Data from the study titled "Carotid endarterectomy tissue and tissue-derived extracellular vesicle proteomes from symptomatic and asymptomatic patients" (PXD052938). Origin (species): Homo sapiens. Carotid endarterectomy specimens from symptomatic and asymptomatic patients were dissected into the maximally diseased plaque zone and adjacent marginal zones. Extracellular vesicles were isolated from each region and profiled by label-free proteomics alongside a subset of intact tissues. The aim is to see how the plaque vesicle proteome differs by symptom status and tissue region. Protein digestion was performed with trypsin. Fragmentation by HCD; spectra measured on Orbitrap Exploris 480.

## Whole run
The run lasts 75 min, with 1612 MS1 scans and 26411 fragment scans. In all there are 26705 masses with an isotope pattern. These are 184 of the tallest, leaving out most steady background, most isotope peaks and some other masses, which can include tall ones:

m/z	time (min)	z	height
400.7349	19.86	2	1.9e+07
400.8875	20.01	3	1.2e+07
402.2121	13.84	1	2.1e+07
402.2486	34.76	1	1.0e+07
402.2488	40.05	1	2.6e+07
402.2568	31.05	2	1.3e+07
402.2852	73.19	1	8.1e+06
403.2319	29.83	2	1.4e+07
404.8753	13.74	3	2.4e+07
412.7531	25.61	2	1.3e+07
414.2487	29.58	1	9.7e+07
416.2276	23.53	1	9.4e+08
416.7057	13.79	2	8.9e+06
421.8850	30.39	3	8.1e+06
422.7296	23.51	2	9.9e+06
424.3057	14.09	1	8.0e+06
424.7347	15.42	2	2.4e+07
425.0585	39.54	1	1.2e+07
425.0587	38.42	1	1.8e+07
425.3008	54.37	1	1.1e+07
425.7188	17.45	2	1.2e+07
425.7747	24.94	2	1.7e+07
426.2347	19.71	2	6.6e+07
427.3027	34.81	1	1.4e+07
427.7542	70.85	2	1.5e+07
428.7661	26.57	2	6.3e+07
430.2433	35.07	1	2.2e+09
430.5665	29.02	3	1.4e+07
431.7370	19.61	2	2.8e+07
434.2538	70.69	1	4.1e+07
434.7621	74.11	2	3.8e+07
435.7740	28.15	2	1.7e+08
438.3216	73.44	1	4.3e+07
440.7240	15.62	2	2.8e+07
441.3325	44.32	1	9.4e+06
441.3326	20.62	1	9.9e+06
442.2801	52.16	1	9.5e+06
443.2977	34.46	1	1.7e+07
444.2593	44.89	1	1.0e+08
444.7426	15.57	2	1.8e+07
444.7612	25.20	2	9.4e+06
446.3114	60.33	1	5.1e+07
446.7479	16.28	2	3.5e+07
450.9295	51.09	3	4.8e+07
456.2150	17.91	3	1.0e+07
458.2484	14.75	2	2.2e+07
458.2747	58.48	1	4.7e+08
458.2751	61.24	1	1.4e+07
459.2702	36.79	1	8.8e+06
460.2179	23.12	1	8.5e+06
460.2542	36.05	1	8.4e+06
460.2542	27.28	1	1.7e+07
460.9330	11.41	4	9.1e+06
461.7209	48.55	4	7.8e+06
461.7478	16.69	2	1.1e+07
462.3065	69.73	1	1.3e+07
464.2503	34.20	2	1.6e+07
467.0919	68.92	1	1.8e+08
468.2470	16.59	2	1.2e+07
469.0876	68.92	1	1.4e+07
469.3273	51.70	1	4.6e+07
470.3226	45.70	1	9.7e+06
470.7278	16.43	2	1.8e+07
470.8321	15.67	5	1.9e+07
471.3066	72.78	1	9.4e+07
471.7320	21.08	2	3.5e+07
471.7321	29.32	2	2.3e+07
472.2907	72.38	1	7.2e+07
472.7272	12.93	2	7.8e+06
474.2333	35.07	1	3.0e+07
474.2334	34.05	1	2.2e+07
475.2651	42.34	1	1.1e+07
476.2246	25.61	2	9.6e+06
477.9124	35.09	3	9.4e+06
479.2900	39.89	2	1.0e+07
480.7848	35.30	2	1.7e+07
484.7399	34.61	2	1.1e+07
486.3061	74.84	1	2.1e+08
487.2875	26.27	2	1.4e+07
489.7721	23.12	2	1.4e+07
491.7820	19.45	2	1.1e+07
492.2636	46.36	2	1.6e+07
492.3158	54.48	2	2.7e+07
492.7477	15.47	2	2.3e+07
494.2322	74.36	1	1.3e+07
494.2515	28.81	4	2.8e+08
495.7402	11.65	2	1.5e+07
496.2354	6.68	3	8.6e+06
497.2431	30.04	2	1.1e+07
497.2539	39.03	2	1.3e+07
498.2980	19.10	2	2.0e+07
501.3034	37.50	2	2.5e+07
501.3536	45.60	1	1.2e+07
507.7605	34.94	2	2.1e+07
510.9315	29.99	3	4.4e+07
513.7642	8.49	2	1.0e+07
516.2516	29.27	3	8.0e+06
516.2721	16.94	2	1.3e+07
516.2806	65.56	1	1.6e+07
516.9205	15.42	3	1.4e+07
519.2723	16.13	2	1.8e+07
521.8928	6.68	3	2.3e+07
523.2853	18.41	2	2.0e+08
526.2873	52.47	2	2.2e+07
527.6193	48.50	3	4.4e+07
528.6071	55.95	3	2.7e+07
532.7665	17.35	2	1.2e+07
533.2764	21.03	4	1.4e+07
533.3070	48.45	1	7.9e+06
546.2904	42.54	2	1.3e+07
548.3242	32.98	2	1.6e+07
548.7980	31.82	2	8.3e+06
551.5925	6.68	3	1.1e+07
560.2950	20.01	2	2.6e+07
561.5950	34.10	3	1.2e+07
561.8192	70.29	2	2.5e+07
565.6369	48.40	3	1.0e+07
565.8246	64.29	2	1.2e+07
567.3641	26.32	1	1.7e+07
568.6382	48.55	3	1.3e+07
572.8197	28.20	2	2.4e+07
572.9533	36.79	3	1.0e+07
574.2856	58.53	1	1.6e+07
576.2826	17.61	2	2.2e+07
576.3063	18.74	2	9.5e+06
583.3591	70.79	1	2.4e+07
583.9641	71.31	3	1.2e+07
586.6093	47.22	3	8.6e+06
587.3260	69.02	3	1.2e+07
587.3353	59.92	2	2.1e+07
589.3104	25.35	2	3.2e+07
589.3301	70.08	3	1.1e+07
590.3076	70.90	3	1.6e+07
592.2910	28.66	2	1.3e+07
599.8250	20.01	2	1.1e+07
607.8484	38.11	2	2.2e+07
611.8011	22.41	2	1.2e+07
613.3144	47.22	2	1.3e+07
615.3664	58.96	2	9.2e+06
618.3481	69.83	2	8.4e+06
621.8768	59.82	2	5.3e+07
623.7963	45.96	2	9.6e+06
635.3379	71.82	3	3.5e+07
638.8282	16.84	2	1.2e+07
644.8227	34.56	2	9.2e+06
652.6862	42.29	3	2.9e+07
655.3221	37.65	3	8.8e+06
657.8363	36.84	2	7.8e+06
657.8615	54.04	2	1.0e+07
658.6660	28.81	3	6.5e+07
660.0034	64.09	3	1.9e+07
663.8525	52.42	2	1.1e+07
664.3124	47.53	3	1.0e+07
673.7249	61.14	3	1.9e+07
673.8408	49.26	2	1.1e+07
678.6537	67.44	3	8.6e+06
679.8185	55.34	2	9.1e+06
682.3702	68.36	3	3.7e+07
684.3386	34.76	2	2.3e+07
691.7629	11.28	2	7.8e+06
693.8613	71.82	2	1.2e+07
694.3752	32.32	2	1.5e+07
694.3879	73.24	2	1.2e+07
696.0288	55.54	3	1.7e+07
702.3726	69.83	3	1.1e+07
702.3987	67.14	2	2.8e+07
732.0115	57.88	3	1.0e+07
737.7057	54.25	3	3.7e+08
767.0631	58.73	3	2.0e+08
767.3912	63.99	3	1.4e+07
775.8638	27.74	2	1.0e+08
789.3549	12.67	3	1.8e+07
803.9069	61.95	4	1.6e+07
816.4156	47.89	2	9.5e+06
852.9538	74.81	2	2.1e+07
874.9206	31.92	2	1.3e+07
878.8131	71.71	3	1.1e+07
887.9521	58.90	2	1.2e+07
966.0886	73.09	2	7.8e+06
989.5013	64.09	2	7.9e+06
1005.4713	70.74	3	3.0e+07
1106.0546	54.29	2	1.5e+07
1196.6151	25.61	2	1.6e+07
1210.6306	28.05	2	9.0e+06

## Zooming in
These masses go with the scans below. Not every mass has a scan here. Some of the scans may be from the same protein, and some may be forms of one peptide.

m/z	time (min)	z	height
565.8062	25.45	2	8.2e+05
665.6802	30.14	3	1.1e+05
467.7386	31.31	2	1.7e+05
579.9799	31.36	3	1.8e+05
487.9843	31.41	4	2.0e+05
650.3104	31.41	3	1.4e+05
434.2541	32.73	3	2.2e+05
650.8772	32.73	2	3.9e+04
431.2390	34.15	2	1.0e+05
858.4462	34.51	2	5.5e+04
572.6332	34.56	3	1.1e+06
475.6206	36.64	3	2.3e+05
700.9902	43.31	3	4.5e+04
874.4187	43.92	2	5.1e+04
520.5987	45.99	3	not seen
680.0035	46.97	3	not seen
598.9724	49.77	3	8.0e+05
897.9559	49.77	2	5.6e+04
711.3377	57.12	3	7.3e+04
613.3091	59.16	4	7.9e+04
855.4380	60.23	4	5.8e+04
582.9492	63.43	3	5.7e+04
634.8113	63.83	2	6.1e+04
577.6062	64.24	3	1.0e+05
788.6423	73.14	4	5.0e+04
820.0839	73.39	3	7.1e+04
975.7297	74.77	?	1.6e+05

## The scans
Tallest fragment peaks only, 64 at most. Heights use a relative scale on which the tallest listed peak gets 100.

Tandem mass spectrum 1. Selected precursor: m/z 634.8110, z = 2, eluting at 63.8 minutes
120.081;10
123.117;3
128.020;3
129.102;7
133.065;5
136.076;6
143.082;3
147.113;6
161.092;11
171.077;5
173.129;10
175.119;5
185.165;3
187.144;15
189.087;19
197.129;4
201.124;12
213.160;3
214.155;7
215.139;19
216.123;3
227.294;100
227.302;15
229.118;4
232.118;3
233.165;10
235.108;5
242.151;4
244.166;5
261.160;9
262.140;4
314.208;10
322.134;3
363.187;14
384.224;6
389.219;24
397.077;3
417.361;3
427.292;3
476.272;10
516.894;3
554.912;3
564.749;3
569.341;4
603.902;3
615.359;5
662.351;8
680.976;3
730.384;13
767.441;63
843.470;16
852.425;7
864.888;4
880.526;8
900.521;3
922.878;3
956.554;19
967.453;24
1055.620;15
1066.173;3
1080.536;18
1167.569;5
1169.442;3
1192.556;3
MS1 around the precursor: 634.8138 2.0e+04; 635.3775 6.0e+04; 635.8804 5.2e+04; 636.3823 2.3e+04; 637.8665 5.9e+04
Best hit: TSLDW[+3.9949]WITDK, very likely
Labelled peaks:
- y1-18, 129.102
- y1, 147.113
- a2, 161.092
- b2-18, 171.077
- b2, 189.087
- y2, 262.140
- y3, 363.187
- y4, 476.272
- y5, 662.351
- y6, 852.425
- y7, 967.453
- y8, 1080.536
- y9, 1167.569

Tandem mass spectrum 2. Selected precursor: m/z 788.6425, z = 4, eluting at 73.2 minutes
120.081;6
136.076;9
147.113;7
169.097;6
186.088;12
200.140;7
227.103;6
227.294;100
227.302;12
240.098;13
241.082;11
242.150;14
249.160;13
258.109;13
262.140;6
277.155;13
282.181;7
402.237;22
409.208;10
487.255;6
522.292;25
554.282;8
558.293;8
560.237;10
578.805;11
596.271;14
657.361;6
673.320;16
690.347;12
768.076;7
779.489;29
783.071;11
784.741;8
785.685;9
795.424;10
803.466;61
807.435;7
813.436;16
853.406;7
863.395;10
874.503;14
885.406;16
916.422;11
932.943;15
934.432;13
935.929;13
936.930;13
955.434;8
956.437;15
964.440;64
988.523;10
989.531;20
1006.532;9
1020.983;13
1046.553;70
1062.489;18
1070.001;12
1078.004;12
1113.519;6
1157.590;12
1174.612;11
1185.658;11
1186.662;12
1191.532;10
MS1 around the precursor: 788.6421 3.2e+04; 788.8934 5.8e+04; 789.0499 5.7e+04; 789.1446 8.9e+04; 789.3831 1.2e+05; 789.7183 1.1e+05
Best hit: LQELESLIANLGTGDEM[+15.9949]VTDQAFEDRLK, very likely
Labelled peaks:
- F immonium, 120.081
- y1, 147.113
- y3-17^2, 200.140
- b2, 242.150
- b7-18, 795.424
- y6, 807.435
- b7, 813.436
- y15-64^2, 853.406
- y15^2, 885.406
- y16^2, 935.929
- y17-18^2, 955.434
- y17^2, 964.440
- y8-18, 988.523
- y8, 1006.532
- y18^2, 1020.983
- y19^2, 1078.004
- y20^2, 1113.519

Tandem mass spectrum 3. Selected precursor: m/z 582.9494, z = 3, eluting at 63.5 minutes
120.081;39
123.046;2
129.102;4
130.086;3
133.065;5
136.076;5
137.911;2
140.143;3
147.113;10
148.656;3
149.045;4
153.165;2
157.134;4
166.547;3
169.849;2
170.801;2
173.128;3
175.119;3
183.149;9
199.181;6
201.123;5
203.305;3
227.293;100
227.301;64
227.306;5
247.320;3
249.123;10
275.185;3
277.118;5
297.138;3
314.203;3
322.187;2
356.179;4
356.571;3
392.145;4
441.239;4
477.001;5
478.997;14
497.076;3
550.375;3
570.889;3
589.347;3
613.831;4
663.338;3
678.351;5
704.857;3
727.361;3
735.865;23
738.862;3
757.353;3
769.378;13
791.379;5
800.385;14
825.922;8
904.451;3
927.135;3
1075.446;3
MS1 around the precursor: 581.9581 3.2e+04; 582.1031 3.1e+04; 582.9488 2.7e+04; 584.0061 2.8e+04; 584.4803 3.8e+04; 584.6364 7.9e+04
Best hit: FEDESFDRLLW[+3.9949]SAK, long shot
Labelled peaks:
- F immonium, 120.081
- y1-18, 129.102
- y1-17, 130.086
- y1, 147.113
- y2-17, 201.123
- a2, 249.123
- b2, 277.118
- b3, 392.145
- y10^2, 613.831
- y11^2, 678.351
- y12^2, 735.865
- y13-18^2, 791.379
- y13^2, 800.385

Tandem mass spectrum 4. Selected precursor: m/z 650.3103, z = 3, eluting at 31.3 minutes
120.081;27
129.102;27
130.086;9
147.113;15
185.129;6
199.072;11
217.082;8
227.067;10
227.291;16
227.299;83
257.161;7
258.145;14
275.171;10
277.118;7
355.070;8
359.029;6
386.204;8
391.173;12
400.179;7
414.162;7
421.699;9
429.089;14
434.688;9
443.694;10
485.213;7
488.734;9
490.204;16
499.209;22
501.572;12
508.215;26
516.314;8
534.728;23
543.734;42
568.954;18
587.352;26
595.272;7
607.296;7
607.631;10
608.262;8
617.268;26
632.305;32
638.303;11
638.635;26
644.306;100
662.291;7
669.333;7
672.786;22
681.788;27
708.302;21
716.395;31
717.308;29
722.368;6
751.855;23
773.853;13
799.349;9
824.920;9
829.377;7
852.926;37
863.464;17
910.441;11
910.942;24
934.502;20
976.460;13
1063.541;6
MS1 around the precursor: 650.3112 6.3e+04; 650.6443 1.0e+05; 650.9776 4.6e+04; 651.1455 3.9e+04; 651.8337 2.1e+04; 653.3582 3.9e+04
Best hit: EDGGFRHSEAFEALQQK, near certain
Labelled peaks:
- F immonium, 120.081
- y1-18, 129.102
- y1-17, 130.086
- y1, 147.113
- int(AL), 185.129
- a2, 217.082
- b2-18, 227.067
- y2-18, 257.161
- y2-17, 258.145
- y2, 275.171
- int(FE), 277.118
- y3-17, 386.204
- b7-18^2, 391.173
- b7^2, 400.179
- b8-18^2, 434.688
- b8^2, 443.694
- b9-18^2, 499.209
- b9^2, 508.215
- y4, 516.314
- b10-18^2, 534.728
- b10^2, 543.734
- y15^3, 568.954
- y5, 587.352
- y16^3, 607.296
- y16^3 isotope, 607.631
- b11-18^2, 608.262
- b11^2, 617.268
- precursor-18^3, 644.306
- b6, 662.291
- b12-18^2, 672.786
- b12^2, 681.788
- b13-18^2, 708.302
- y6, 716.395
- b13^2, 717.308
- y12^2, 722.368
- b14^2, 773.853
- b7, 799.349
- y15^2, 852.926
- y7, 863.464
- y16^2, 910.441
- y8, 934.502
- y9, 1063.541

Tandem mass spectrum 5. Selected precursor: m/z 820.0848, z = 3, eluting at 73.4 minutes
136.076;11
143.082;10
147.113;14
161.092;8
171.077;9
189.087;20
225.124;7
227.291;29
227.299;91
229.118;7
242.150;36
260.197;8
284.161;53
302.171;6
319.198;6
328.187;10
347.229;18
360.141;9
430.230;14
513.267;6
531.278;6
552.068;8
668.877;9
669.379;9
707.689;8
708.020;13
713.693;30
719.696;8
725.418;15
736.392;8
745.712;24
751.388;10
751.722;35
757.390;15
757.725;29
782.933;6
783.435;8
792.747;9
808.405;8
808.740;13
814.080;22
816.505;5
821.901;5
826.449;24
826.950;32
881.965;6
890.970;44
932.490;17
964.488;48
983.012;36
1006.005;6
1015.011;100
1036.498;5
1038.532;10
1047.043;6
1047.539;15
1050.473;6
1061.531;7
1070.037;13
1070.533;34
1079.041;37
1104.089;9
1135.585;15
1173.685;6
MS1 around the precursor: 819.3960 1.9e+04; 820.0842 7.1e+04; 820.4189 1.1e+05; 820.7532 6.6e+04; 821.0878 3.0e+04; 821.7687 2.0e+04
Best hit: STLQTM[+15.9949]ESDIYTEVRELVSLK, near certain
Labelled peaks:
- Y immonium, 136.076
- y1, 147.113
- a2, 161.092
- b2-18, 171.077
- b2, 189.087
- int(DI), 229.118
- int(LQ), 242.150
- y2, 260.197
- b3-18, 284.161
- b3, 302.171
- y3, 347.229
- b4, 430.230
- b5-18, 513.267
- b5, 531.278
- y11^2, 668.877
- y11^2 isotope, 669.379
- y18^3, 719.696
- y12^2, 725.418
- y19^3, 757.390
- y19^3 isotope, 757.725
- y13^2, 782.933
- y13^2 isotope, 783.435
- precursor-18^3, 814.080
- y14^2, 826.449
- y14^2 isotope, 826.950
- y15-18^2, 881.965
- y15^2, 890.970
- y16-64^2, 932.490
- y16^2, 964.488
- y17-64^2, 983.012
- y17-18^2, 1006.005
- y17^2, 1015.011
- y18-64^2, 1047.043
- y18-18^2, 1070.037
- y18-17^2, 1070.533
- y18^2, 1079.041
- y19^2, 1135.585
- y10, 1173.685

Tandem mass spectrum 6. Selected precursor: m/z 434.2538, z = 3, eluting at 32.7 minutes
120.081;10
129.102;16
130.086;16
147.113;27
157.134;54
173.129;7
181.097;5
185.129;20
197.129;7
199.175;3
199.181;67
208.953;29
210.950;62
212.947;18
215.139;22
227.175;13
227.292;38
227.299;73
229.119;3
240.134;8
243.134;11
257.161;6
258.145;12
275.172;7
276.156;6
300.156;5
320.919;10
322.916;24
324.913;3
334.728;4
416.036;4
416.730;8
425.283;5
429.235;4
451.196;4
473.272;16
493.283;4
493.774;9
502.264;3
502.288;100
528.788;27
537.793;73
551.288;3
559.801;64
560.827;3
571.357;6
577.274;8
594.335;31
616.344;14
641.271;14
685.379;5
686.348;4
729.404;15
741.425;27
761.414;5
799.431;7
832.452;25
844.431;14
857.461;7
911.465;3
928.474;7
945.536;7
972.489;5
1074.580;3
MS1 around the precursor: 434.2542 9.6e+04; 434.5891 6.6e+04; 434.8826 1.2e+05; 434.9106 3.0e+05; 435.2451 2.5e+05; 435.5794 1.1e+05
Best hit: LIEIASRELEK, near certain
Labelled peaks:
- y1-18, 129.102
- y1-17, 130.086
- y1, 147.113
- a2, 199.181
- b2, 227.175
- y2-18, 258.145
- y2, 276.156
- y7^2, 416.730
- y8^2, 473.272
- y9-18^2, 528.788
- y9^2, 537.793
- y10^2, 594.335
- y6, 761.414
- y7, 832.452
- y8, 945.536
- y9, 1074.580

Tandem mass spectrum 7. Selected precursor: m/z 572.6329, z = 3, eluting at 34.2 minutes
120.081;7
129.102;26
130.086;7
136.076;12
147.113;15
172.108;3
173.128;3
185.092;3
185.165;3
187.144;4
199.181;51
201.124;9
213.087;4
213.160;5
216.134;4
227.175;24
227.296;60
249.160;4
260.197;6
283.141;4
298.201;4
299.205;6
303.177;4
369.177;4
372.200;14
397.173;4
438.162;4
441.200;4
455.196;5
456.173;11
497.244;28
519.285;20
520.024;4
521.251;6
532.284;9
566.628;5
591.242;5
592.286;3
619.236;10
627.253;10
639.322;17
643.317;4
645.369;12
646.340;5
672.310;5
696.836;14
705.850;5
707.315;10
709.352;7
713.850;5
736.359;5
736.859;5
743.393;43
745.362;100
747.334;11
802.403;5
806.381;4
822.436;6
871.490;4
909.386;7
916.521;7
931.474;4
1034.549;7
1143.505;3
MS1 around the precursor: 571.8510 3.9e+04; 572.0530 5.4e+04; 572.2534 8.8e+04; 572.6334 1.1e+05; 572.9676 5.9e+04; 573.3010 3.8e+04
Best hit: ILPDGGEYKPPSDSLK, near certain
Labelled peaks:
- y1-18, 129.102
- y1-17, 130.086
- Y immonium, 136.076
- y1, 147.113
- int(SL-28), 173.128
- int(PS), 185.092
- a2, 199.181
- int(SL), 201.124
- int(PD), 213.087
- b2, 227.175
- y2, 260.197
- y7^2, 372.200
- int(PPSD), 397.173
- int(PDGGE), 456.173
- y14^3, 497.244
- precursor-18^3, 566.628
- int(PDGGEY), 619.236
- y12^2, 639.322
- y6, 646.340
- y13^2, 696.836
- y14-18^2, 736.359
- y14-18^2 isotope, 736.859
- y7, 743.393
- y14^2, 745.362
- y8, 871.490
- y9, 1034.549

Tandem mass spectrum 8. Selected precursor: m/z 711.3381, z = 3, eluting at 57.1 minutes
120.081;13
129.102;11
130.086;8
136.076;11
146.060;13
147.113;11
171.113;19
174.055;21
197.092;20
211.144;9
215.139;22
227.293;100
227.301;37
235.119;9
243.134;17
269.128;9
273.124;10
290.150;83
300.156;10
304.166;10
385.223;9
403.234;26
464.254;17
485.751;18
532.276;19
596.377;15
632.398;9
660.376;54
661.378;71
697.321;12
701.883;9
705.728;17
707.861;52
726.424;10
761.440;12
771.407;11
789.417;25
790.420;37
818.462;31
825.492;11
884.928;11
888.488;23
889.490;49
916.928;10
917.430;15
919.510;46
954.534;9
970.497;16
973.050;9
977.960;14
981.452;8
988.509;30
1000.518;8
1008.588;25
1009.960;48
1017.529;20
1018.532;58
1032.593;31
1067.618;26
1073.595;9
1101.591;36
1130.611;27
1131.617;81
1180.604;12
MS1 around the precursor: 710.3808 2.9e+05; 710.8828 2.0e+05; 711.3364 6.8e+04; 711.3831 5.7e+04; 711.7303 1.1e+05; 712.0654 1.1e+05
Best hit: IGESDTDP[+15.9949]HFQDALMQLAK, toss-up / IGESDTDPHFQDALM[+15.9949]QLAK, long shot / IGESDTDPH[+15.9949]FQDALMQLAK, long shot
The fragments leave the site open.
Labelled peaks for the leading candidate:
- F immonium, 120.081
- y1-18, 129.102
- y1-17, 130.086
- y1, 147.113
- b2, 171.113
- b3, 300.156
- y12^2, 707.861
- y8, 889.490
- y16^2, 916.928
- y16^2 isotope, 917.430
- y17^2, 981.452
- y9-17, 1000.518
- y18^2, 1009.960

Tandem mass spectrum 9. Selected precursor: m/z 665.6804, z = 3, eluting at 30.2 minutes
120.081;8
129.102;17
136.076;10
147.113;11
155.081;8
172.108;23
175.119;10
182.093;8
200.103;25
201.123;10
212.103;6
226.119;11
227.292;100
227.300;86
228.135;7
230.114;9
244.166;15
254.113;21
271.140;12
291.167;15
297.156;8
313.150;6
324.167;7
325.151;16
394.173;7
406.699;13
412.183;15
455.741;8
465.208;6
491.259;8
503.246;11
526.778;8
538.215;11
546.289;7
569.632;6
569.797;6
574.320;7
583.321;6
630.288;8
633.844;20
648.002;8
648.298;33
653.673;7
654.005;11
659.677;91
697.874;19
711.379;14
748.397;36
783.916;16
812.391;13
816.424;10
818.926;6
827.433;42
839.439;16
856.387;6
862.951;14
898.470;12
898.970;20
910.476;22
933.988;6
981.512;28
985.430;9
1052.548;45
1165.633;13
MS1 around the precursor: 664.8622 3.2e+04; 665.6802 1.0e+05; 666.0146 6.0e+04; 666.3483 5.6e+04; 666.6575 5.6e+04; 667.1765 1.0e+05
Best hit: QAAASATQTIAAAQHAASTPK, near certain
Labelled peaks:
- y1-18, 129.102
- y1, 147.113
- a2, 172.108
- b2-18, 182.093
- b2, 200.103
- int(TQ-18), 212.103
- int(TQ), 230.114
- y2, 244.166
- b3-17, 254.113
- b3, 271.140
- b4-18, 324.167
- b4-17, 325.151
- b5-17, 412.183
- y9^2, 455.741
- y10^2, 491.259
- y11^2, 526.778
- y6, 574.320
- y12^2, 583.321
- y13^2, 633.844
- precursor-18^3, 659.677
- y14^2, 697.874
- y7, 711.379
- y15^2, 748.397
- y16^2, 783.916
- b9-18, 812.391
- y17-17^2, 818.926
- y17^2, 827.433
- y8, 839.439
- y18^2, 862.951
- y19^2, 898.470
- y19^2 isotope, 898.970
- y9, 910.476
- y20^2, 933.988
- y10, 981.512
- y11, 1052.548
- y12, 1165.633

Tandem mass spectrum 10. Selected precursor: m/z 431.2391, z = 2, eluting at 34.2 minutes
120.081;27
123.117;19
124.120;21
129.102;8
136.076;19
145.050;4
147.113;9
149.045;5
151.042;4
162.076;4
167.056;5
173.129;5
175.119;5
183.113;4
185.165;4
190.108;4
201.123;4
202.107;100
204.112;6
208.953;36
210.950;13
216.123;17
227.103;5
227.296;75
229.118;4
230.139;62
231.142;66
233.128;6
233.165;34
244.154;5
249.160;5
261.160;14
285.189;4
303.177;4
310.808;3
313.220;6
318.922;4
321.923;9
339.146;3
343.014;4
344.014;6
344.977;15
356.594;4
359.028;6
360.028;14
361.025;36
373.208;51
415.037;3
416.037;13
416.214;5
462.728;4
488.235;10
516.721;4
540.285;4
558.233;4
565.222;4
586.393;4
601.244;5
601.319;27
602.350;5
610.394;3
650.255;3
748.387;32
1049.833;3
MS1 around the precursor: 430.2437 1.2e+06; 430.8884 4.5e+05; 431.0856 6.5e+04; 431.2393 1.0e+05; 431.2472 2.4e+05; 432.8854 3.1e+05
Best hit: IFLDPEK, near certain
Labelled peaks:
- F immonium, 120.081
- y1-18, 129.102
- y1, 147.113
- a2, 233.165
- b2, 261.160
- y3, 373.208
- y4, 488.235
- y5, 601.319
- y6, 748.387

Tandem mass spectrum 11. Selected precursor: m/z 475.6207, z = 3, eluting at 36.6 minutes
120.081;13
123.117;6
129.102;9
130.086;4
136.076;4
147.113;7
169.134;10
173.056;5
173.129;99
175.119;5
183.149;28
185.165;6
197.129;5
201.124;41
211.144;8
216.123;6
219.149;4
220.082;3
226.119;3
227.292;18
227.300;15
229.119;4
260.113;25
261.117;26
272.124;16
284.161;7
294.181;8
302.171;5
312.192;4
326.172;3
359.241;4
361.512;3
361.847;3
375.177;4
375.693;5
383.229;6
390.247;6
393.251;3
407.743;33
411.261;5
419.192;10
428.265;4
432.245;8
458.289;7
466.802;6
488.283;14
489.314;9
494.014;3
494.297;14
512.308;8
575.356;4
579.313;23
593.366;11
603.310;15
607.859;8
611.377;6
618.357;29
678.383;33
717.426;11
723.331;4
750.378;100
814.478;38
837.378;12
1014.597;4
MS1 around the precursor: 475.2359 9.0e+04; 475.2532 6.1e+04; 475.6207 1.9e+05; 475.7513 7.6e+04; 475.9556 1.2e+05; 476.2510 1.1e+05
Best hit: PITVTVPVEVSRK, near certain
Labelled peaks:
- y1-18, 129.102
- y1-17, 130.086
- y1, 147.113
- a2, 183.149
- b2, 211.144
- int(TVT-18), 284.161
- b3-18, 294.181
- int(TVT), 302.171
- b3, 312.192
- int(PVE), 326.172
- y3, 390.247
- b4-18, 393.251
- y7^2, 407.743
- b4, 411.261
- y4, 489.314
- b5-18, 494.297
- b5, 512.308
- b6-18, 593.366
- y11^2, 607.859
- b6, 611.377
- y5, 618.357
- y6, 717.426
- y7, 814.478
- y9, 1014.597

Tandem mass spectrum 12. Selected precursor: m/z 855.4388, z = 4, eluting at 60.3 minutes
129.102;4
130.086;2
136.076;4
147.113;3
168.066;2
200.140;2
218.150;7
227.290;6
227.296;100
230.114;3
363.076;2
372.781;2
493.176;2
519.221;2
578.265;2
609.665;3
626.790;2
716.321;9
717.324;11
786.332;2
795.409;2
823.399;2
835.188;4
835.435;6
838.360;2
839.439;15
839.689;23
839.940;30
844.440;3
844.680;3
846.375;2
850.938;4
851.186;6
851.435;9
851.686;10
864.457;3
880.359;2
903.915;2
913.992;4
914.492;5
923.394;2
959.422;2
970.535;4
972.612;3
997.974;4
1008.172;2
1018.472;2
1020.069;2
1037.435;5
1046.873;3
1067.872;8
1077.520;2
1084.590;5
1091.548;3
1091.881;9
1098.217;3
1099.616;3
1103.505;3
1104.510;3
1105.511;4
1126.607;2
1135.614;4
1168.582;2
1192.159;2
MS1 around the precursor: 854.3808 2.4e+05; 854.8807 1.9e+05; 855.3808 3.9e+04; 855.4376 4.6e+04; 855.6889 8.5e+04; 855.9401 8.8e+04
Best hit: LERPVIYIDQTRENVLVETLNHEM[+15.9949]YEAK, very likely
Labelled peaks:
- y1-18, 129.102
- y1-17, 130.086
- Y immonium, 136.076
- y1, 147.113
- y2-18, 200.140
- y2, 218.150
- y8^2, 519.221
- b15^3, 609.665
- y6, 786.332
- precursor-64^4, 839.439
- precursor-64^4 isotope, 839.689
- precursor-64^4 2nd isotope, 839.940
- precursor-18^4, 850.938
- precursor-17^4, 851.186
- precursor-17^4 isotope, 851.435
- precursor-17^4 2nd isotope, 851.686
- b14^2, 864.457
- b15^2, 913.992
- b15^2 isotope, 914.492
- y7, 923.394
- b16^2, 970.535
- b17^2, 1020.069
- y8, 1037.435
- b26^3, 1067.872
- b18^2, 1084.590
- b27^3, 1091.548
- b27^3 isotope, 1091.881
- b9, 1099.616
- b19-17^2, 1126.607

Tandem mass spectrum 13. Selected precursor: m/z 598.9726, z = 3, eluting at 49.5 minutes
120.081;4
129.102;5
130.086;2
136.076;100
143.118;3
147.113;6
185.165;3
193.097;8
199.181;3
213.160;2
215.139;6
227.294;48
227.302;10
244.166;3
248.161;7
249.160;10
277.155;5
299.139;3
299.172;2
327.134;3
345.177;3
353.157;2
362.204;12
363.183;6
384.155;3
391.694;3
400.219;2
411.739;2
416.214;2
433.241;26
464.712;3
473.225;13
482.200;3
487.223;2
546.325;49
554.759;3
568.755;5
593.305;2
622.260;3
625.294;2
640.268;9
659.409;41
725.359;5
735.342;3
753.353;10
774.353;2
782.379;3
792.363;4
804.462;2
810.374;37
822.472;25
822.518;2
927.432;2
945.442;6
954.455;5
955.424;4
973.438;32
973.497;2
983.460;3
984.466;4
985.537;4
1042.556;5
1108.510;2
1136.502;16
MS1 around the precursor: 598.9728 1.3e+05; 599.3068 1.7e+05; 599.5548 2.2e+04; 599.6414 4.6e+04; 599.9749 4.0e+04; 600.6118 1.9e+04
Best hit: AGDHTTGLGYYLLANTK, near certain
Labelled peaks:
- y1-18, 129.102
- y1-17, 130.086
- Y immonium, 136.076
- y1, 147.113
- y2, 248.161
- int(YL-28), 249.160
- int(YL), 277.155
- int(YY-28), 299.139
- int(LAN), 299.172
- int(YY), 327.134
- y3-17, 345.177
- y3, 362.204
- int(GYY), 384.155
- int(LANT), 400.219
- y7^2, 411.739
- y4-17, 416.214
- y4, 433.241
- b5, 482.200
- b10^2, 487.223
- y5, 546.325
- b11^2, 568.755
- b7-18, 622.260
- b12^2, 625.294
- b7, 640.268
- y6, 659.409
- a8, 725.359
- b8-18, 735.342
- b8, 753.353
- a9, 782.379
- b9-18, 792.363
- y7-18, 804.462
- b9, 810.374
- y7, 822.472
- a10, 945.442
- b10-18, 955.424
- b10, 973.438
- y8, 985.537
- y9, 1042.556
- a11, 1108.510
- b11, 1136.502

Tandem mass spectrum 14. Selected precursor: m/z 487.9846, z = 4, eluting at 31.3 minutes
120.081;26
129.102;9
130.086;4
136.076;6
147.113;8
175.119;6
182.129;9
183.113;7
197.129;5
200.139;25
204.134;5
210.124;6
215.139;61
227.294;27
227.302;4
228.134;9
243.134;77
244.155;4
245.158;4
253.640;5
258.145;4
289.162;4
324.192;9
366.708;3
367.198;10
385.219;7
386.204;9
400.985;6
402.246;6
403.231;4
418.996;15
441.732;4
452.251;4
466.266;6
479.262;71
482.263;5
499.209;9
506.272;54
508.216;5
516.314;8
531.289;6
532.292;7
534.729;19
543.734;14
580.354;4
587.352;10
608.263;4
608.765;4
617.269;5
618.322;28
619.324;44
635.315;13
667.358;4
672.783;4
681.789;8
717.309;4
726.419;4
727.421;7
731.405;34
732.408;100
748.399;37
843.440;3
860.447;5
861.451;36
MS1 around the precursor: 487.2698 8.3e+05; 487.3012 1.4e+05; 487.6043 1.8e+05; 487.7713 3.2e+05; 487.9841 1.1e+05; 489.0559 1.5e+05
Same neutral mass as scan 4, in a different charge state and at about the same time. The peaks in common include scan 4's b9^2, b10^2, b11^2, b12^2, b13^2, y1, y4 and y5.
Best hit: EDGGFRHSEAFEALQQK, very likely
Labelled peaks:
- F immonium, 120.081
- y1-18, 129.102
- y1-17, 130.086
- y1, 147.113
- y2-17, 258.145
- y3-18, 385.219
- y3-17, 386.204
- y3, 403.231
- b9-18^2, 499.209
- b9^2, 508.216
- y4, 516.314
- b10-18^2, 534.729
- b10^2, 543.734
- y5, 587.352
- b11-18^2, 608.263
- b11-18^2 isotope, 608.765
- b11^2, 617.269
- y11-18^2, 635.315
- b12-18^2, 672.783
- b12^2, 681.789
- b13^2, 717.309

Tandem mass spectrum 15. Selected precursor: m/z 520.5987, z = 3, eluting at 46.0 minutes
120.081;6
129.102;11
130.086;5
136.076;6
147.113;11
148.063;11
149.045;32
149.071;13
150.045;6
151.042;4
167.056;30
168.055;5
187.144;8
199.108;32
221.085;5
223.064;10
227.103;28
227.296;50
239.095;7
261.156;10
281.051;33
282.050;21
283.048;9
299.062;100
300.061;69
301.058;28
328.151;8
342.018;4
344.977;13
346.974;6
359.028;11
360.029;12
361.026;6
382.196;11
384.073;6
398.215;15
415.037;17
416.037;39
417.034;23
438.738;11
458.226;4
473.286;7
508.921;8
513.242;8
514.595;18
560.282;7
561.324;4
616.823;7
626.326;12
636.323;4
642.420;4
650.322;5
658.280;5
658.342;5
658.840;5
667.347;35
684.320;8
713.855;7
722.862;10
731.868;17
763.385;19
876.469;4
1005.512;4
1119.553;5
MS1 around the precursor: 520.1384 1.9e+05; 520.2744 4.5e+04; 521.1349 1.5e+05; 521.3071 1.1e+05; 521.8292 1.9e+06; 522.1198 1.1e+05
Best hit: EPTLNKVLDAC[+57.0215]DGK, very likely
Labelled peaks:
- y1-18, 129.102
- y1-17, 130.086
- y1, 147.113
- a2, 199.108
- b2, 227.103
- b3, 328.151
- precursor-18^3, 514.595
- y10^2, 560.282
- y11^2, 616.823
- y12-18^2, 658.342
- y12-17^2, 658.840
- y12^2, 667.347
- y9, 1005.512
- y10, 1119.553

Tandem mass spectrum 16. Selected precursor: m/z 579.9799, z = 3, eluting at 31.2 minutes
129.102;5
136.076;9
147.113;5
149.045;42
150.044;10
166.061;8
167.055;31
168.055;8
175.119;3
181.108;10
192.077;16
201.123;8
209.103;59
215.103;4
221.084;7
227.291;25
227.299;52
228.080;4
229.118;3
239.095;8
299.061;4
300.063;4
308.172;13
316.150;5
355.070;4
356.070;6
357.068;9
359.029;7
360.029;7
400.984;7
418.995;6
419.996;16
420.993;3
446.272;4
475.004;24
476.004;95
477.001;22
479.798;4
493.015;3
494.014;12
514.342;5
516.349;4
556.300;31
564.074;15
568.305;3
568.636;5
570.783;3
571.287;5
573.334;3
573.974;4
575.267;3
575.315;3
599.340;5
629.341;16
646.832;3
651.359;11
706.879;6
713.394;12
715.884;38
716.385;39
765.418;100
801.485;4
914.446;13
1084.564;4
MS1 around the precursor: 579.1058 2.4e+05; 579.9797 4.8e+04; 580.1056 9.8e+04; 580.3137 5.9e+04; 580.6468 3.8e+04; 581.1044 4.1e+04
Best hit: AHVENTERLIEIASR, near certain
Labelled peaks:
- y1, 175.119
- a2, 181.108
- b2, 209.103
- b3, 308.172
- y4, 446.272
- y14^3, 556.300
- precursor-18^3, 573.974
- y5, 575.315
- b11^2, 646.832
- y11^2, 651.359
- y12-18^2, 706.879
- y12^2, 715.884
- y12^2 isotope, 716.385
- y13^2, 765.418
- y7, 801.485

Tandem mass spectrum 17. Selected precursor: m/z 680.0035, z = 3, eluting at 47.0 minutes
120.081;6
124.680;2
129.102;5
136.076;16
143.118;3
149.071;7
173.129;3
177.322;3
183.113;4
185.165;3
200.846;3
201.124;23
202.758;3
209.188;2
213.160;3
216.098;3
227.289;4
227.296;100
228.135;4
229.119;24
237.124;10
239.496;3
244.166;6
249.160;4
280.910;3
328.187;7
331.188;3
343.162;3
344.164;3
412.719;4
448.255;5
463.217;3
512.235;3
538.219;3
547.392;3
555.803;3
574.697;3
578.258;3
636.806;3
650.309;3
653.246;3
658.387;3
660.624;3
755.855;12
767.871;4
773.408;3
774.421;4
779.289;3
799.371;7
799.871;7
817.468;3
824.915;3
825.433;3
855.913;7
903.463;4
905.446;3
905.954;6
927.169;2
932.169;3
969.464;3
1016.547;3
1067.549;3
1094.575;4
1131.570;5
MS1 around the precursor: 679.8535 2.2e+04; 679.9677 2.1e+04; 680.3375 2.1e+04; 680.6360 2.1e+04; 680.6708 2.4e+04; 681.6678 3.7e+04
Best hit: DLVLSPNHQYLYAM[+15.9949]TEK, very likely
Labelled peaks:
- y1-18, 129.102
- Y immonium, 136.076
- a2, 201.124
- b2, 229.119
- b3, 328.187
- y10^2, 650.309
- y12^2, 755.855
- y13^2, 799.371
- y13^2 isotope, 799.871
- y14^2, 855.913
- y15^2, 905.446
- y15^2 isotope, 905.954

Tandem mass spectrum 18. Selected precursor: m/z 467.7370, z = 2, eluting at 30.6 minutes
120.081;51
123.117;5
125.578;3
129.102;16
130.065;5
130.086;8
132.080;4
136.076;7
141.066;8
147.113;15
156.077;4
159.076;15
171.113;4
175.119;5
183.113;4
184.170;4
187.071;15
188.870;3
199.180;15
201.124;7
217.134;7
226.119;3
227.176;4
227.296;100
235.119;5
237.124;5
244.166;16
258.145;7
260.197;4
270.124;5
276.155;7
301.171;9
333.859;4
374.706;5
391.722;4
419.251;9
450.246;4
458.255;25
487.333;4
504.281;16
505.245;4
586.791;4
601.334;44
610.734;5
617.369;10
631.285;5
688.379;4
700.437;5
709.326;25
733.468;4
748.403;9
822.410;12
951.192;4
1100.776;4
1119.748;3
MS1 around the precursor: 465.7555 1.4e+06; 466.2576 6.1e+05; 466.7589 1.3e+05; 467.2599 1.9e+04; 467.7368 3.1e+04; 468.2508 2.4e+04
Best hit: GEFPPYPK, near certain
Labelled peaks:
- F immonium, 120.081
- y1-18, 129.102
- y1-17, 130.086
- Y immonium, 136.076
- y1, 147.113
- a2, 159.076
- b2, 187.071
- y2, 244.166
- y5^2, 301.171
- y6^2, 374.706
- y4, 504.281
- int(FPPY), 505.245
- y5, 601.334
- y6, 748.403

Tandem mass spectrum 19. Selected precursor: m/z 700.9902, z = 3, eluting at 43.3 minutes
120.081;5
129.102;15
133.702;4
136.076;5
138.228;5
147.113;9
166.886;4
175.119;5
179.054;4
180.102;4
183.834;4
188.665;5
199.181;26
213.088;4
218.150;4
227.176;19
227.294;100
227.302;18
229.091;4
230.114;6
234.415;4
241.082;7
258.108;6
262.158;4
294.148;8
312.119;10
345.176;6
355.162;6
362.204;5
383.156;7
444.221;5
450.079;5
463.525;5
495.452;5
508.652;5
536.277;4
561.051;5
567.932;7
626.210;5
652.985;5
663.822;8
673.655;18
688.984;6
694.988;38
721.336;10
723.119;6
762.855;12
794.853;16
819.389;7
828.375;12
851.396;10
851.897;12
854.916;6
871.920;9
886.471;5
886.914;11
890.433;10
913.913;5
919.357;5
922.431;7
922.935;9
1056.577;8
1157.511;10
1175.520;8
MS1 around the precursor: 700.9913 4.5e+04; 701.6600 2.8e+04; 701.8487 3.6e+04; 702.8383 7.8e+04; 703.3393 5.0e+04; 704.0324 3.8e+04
Best hit: QEAAIM[+15.9949]DYNRDIEEIM[+15.9949]K, near certain
Labelled peaks:
- y1-18, 129.102
- Y immonium, 136.076
- y1, 147.113
- a2, 230.114
- b2-17, 241.082
- b2, 258.108
- y2, 294.148
- b3-17, 312.119
- b4-17, 383.156
- y4, 536.277
- y10^2, 663.822
- precursor-18^3, 694.988
- y11^2, 721.336
- y12-64^2, 762.855
- y12^2, 794.853
- y13^2, 851.396
- y13^2 isotope, 851.897
- y14-64^2, 854.916
- y14^2, 886.914
- y15-64^2, 890.433
- y15-17^2, 913.913
- y15^2, 922.431
- y15^2 isotope, 922.935

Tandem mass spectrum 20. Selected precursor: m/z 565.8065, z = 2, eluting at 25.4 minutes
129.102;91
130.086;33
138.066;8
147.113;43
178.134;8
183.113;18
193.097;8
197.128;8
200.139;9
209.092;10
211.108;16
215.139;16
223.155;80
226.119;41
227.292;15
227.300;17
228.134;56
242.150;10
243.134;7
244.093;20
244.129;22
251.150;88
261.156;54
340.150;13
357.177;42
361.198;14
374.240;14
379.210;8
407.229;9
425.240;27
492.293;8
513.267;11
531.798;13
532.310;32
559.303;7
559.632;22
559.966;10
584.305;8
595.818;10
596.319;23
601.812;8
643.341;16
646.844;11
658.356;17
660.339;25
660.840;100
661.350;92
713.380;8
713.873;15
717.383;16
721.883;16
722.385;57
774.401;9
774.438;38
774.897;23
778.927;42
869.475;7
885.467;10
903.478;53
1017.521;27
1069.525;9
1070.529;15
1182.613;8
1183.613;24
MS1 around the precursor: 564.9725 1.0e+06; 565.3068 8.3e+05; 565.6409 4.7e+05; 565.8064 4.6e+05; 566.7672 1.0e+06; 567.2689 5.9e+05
Best hit: LNEIEGTLNK, near certain
Labelled peaks:
- y1-18, 129.102
- y1-17, 130.086
- y1, 147.113
- a2, 200.139
- b2-17, 211.108
- b2, 228.134
- y2-17, 244.129
- y2, 261.156
- b3-17, 340.150
- b3, 357.177
- y3, 374.240
- y7-17^2, 379.210
- y5, 532.310
- y6-18, 643.341
- y6, 661.350
- y7, 774.438
- y8-18, 885.467
- y8, 903.478
- y9, 1017.521

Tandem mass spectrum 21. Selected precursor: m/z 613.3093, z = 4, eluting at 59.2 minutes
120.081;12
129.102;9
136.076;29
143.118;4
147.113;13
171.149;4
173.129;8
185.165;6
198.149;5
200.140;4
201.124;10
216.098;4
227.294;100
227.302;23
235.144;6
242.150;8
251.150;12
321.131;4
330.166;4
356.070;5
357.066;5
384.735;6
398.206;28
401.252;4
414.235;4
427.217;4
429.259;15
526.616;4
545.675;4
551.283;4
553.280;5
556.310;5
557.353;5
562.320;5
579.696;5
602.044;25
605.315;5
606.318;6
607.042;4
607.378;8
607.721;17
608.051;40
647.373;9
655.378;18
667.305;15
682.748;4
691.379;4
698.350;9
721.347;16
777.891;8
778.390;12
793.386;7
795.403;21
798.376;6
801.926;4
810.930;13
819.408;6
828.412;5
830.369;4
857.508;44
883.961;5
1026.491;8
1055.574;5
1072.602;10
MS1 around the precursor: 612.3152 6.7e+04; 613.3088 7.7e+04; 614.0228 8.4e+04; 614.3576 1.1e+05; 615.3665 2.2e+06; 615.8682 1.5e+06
Best hit: LHEATDYPW[+3.9949]RPALTPFEFQK, long shot
Labelled peaks:
- F immonium, 120.081
- y1-18, 129.102
- Y immonium, 136.076
- y1, 147.113
- b2, 251.150
- y6^2, 398.206
- y4, 551.283
- b6, 667.305
- y5, 698.350
- b12^2, 721.347
- b13^2, 777.891
- b13^2 isotope, 778.390
- y6, 795.403
- y13-18^2, 801.926
- y13^2, 810.930
- b14-18^2, 819.408
- b14^2, 828.412
- b7, 830.369

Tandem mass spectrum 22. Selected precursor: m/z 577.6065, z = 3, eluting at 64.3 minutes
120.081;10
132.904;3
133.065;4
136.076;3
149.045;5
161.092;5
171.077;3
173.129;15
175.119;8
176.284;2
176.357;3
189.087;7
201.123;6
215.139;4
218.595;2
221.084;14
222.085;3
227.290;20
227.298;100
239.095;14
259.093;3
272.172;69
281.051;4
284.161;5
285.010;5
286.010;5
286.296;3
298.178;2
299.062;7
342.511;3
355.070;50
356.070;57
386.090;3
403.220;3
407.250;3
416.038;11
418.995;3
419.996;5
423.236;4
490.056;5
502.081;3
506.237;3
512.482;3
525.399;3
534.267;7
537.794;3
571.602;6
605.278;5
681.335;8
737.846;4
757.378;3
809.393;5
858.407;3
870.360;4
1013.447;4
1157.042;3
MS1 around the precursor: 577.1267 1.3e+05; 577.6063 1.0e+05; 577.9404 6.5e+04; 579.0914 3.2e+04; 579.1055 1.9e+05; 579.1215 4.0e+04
Best hit: TSITSDIGM[+15.9949]QFFDPR, near certain
Labelled peaks:
- F immonium, 120.081
- a2, 161.092
- b2-18, 171.077
- y1, 175.119
- b2, 189.087
- y2, 272.172
- b3-18, 284.161
- b4, 403.220
- y4, 534.267
- precursor-18^3, 571.602
- b6, 605.278
- y5, 681.335
- b8-18, 757.378
- y6, 809.393
- y8, 1013.447

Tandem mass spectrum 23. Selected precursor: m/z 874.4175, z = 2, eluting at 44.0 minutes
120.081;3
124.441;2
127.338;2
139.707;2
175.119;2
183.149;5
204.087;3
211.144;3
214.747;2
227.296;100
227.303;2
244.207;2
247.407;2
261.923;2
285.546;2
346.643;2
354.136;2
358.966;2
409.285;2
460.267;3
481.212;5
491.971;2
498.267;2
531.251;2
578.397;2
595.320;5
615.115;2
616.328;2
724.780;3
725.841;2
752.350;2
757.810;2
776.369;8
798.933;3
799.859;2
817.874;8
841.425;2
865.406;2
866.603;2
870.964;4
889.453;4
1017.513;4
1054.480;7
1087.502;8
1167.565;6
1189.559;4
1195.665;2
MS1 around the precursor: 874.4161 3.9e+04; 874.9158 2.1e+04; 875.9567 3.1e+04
Best hit: LPSSSSGDQLGSGDWVR, near certain
Labelled peaks:
- y1, 175.119
- a2, 183.149
- b2, 211.144
- y3, 460.267
- y7, 776.369
- y16^2, 817.874
- precursor-18^2, 865.406
- y8, 889.453
- y9, 1017.513
- y11, 1189.559

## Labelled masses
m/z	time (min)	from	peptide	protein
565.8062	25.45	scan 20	LNEIEGTLNK	LAMC1
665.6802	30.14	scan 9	QAAASATQTIAAAQHAASTPK	TLN1
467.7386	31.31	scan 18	GEFPPYPK	SGCE
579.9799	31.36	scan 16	AHVENTERLIEIASR	LAMC1
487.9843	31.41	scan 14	EDGGFRHSEAFEALQQK	CKAP4
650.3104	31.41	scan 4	EDGGFRHSEAFEALQQK	CKAP4
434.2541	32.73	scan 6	LIEIASRELEK	LAMC1
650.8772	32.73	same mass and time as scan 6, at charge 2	LIEIASRELEK	LAMC1
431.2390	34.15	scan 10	IFLDPEK	PLOD1
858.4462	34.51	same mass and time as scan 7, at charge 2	ILPDGGEYKPPSDSLK	SGCE
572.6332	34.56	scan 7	ILPDGGEYKPPSDSLK	SGCE
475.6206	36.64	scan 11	PITVTVPVEVSRK	CLU
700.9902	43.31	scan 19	QEAAIM[+15.9949]DYNRDIEEIM[+15.9949]K	LAMC1
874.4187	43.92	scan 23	LPSSSSGDQLGSGDWVR	SGCB
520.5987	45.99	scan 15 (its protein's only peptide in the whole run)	EPTLNKVLDAC[+57.0215]DGK	CFAP43 (rests on one peptide)
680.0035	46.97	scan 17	DLVLSPNHQYLYAM[+15.9949]TEK	PLXNA1
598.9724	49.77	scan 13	AGDHTTGLGYYLLANTK	MAMDC2
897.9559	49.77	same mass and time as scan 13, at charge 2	AGDHTTGLGYYLLANTK	MAMDC2
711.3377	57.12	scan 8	IGESDTDP[+15.9949]HFQDALMQLAK (uncertain)	TLN1, if the peptide is right
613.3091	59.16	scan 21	LHEATDYPW[+3.9949]RPALTPFEFQK (only a guess)	LAMC1, if the peptide is right
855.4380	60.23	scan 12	LERPVIYIDQTRENVLVETLNHEM[+15.9949]YEAK	MAOB
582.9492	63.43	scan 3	FEDESFDRLLW[+3.9949]SAK (only a guess)	MAMDC2, if the peptide is right
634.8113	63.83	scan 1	TSLDW[+3.9949]WITDK	SCARB2
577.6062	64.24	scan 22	TSITSDIGM[+15.9949]QFFDPR	SGCB
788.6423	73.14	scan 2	LQELESLIANLGTGDEM[+15.9949]VTDQAFEDRLK	LAMC1
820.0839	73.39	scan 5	STLQTM[+15.9949]ESDIYTEVRELVSLK	CKAP4
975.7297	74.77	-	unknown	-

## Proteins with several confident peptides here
- Scans 2, 6, 16, 19 and 20: 5 peptides of Laminin subunit gamma-1 (LAMC1, P11047). These scans cover residues 1049-1076, 1136-1154, 1535-1544 and 1568-1584 of its 1609 residues. Scan 21 may belong here too.
- Scans 4, 5 and 14: 2 peptides of Cytoskeleton-associated protein 4 (CKAP4, Q07065). These scans cover residues 312-332 and 389-405 of its 602 residues.
- Scans 7 and 18: 2 peptides of Epsilon-sarcoglycan (SGCE, O43556). These scans cover residues 69-76 and 294-309 of its 437 residues.
- Scans 22 and 23: 2 peptides of Beta-sarcoglycan (SGCB, Q16585). These scans cover residues 160-174 and 268-284 of its 318 residues.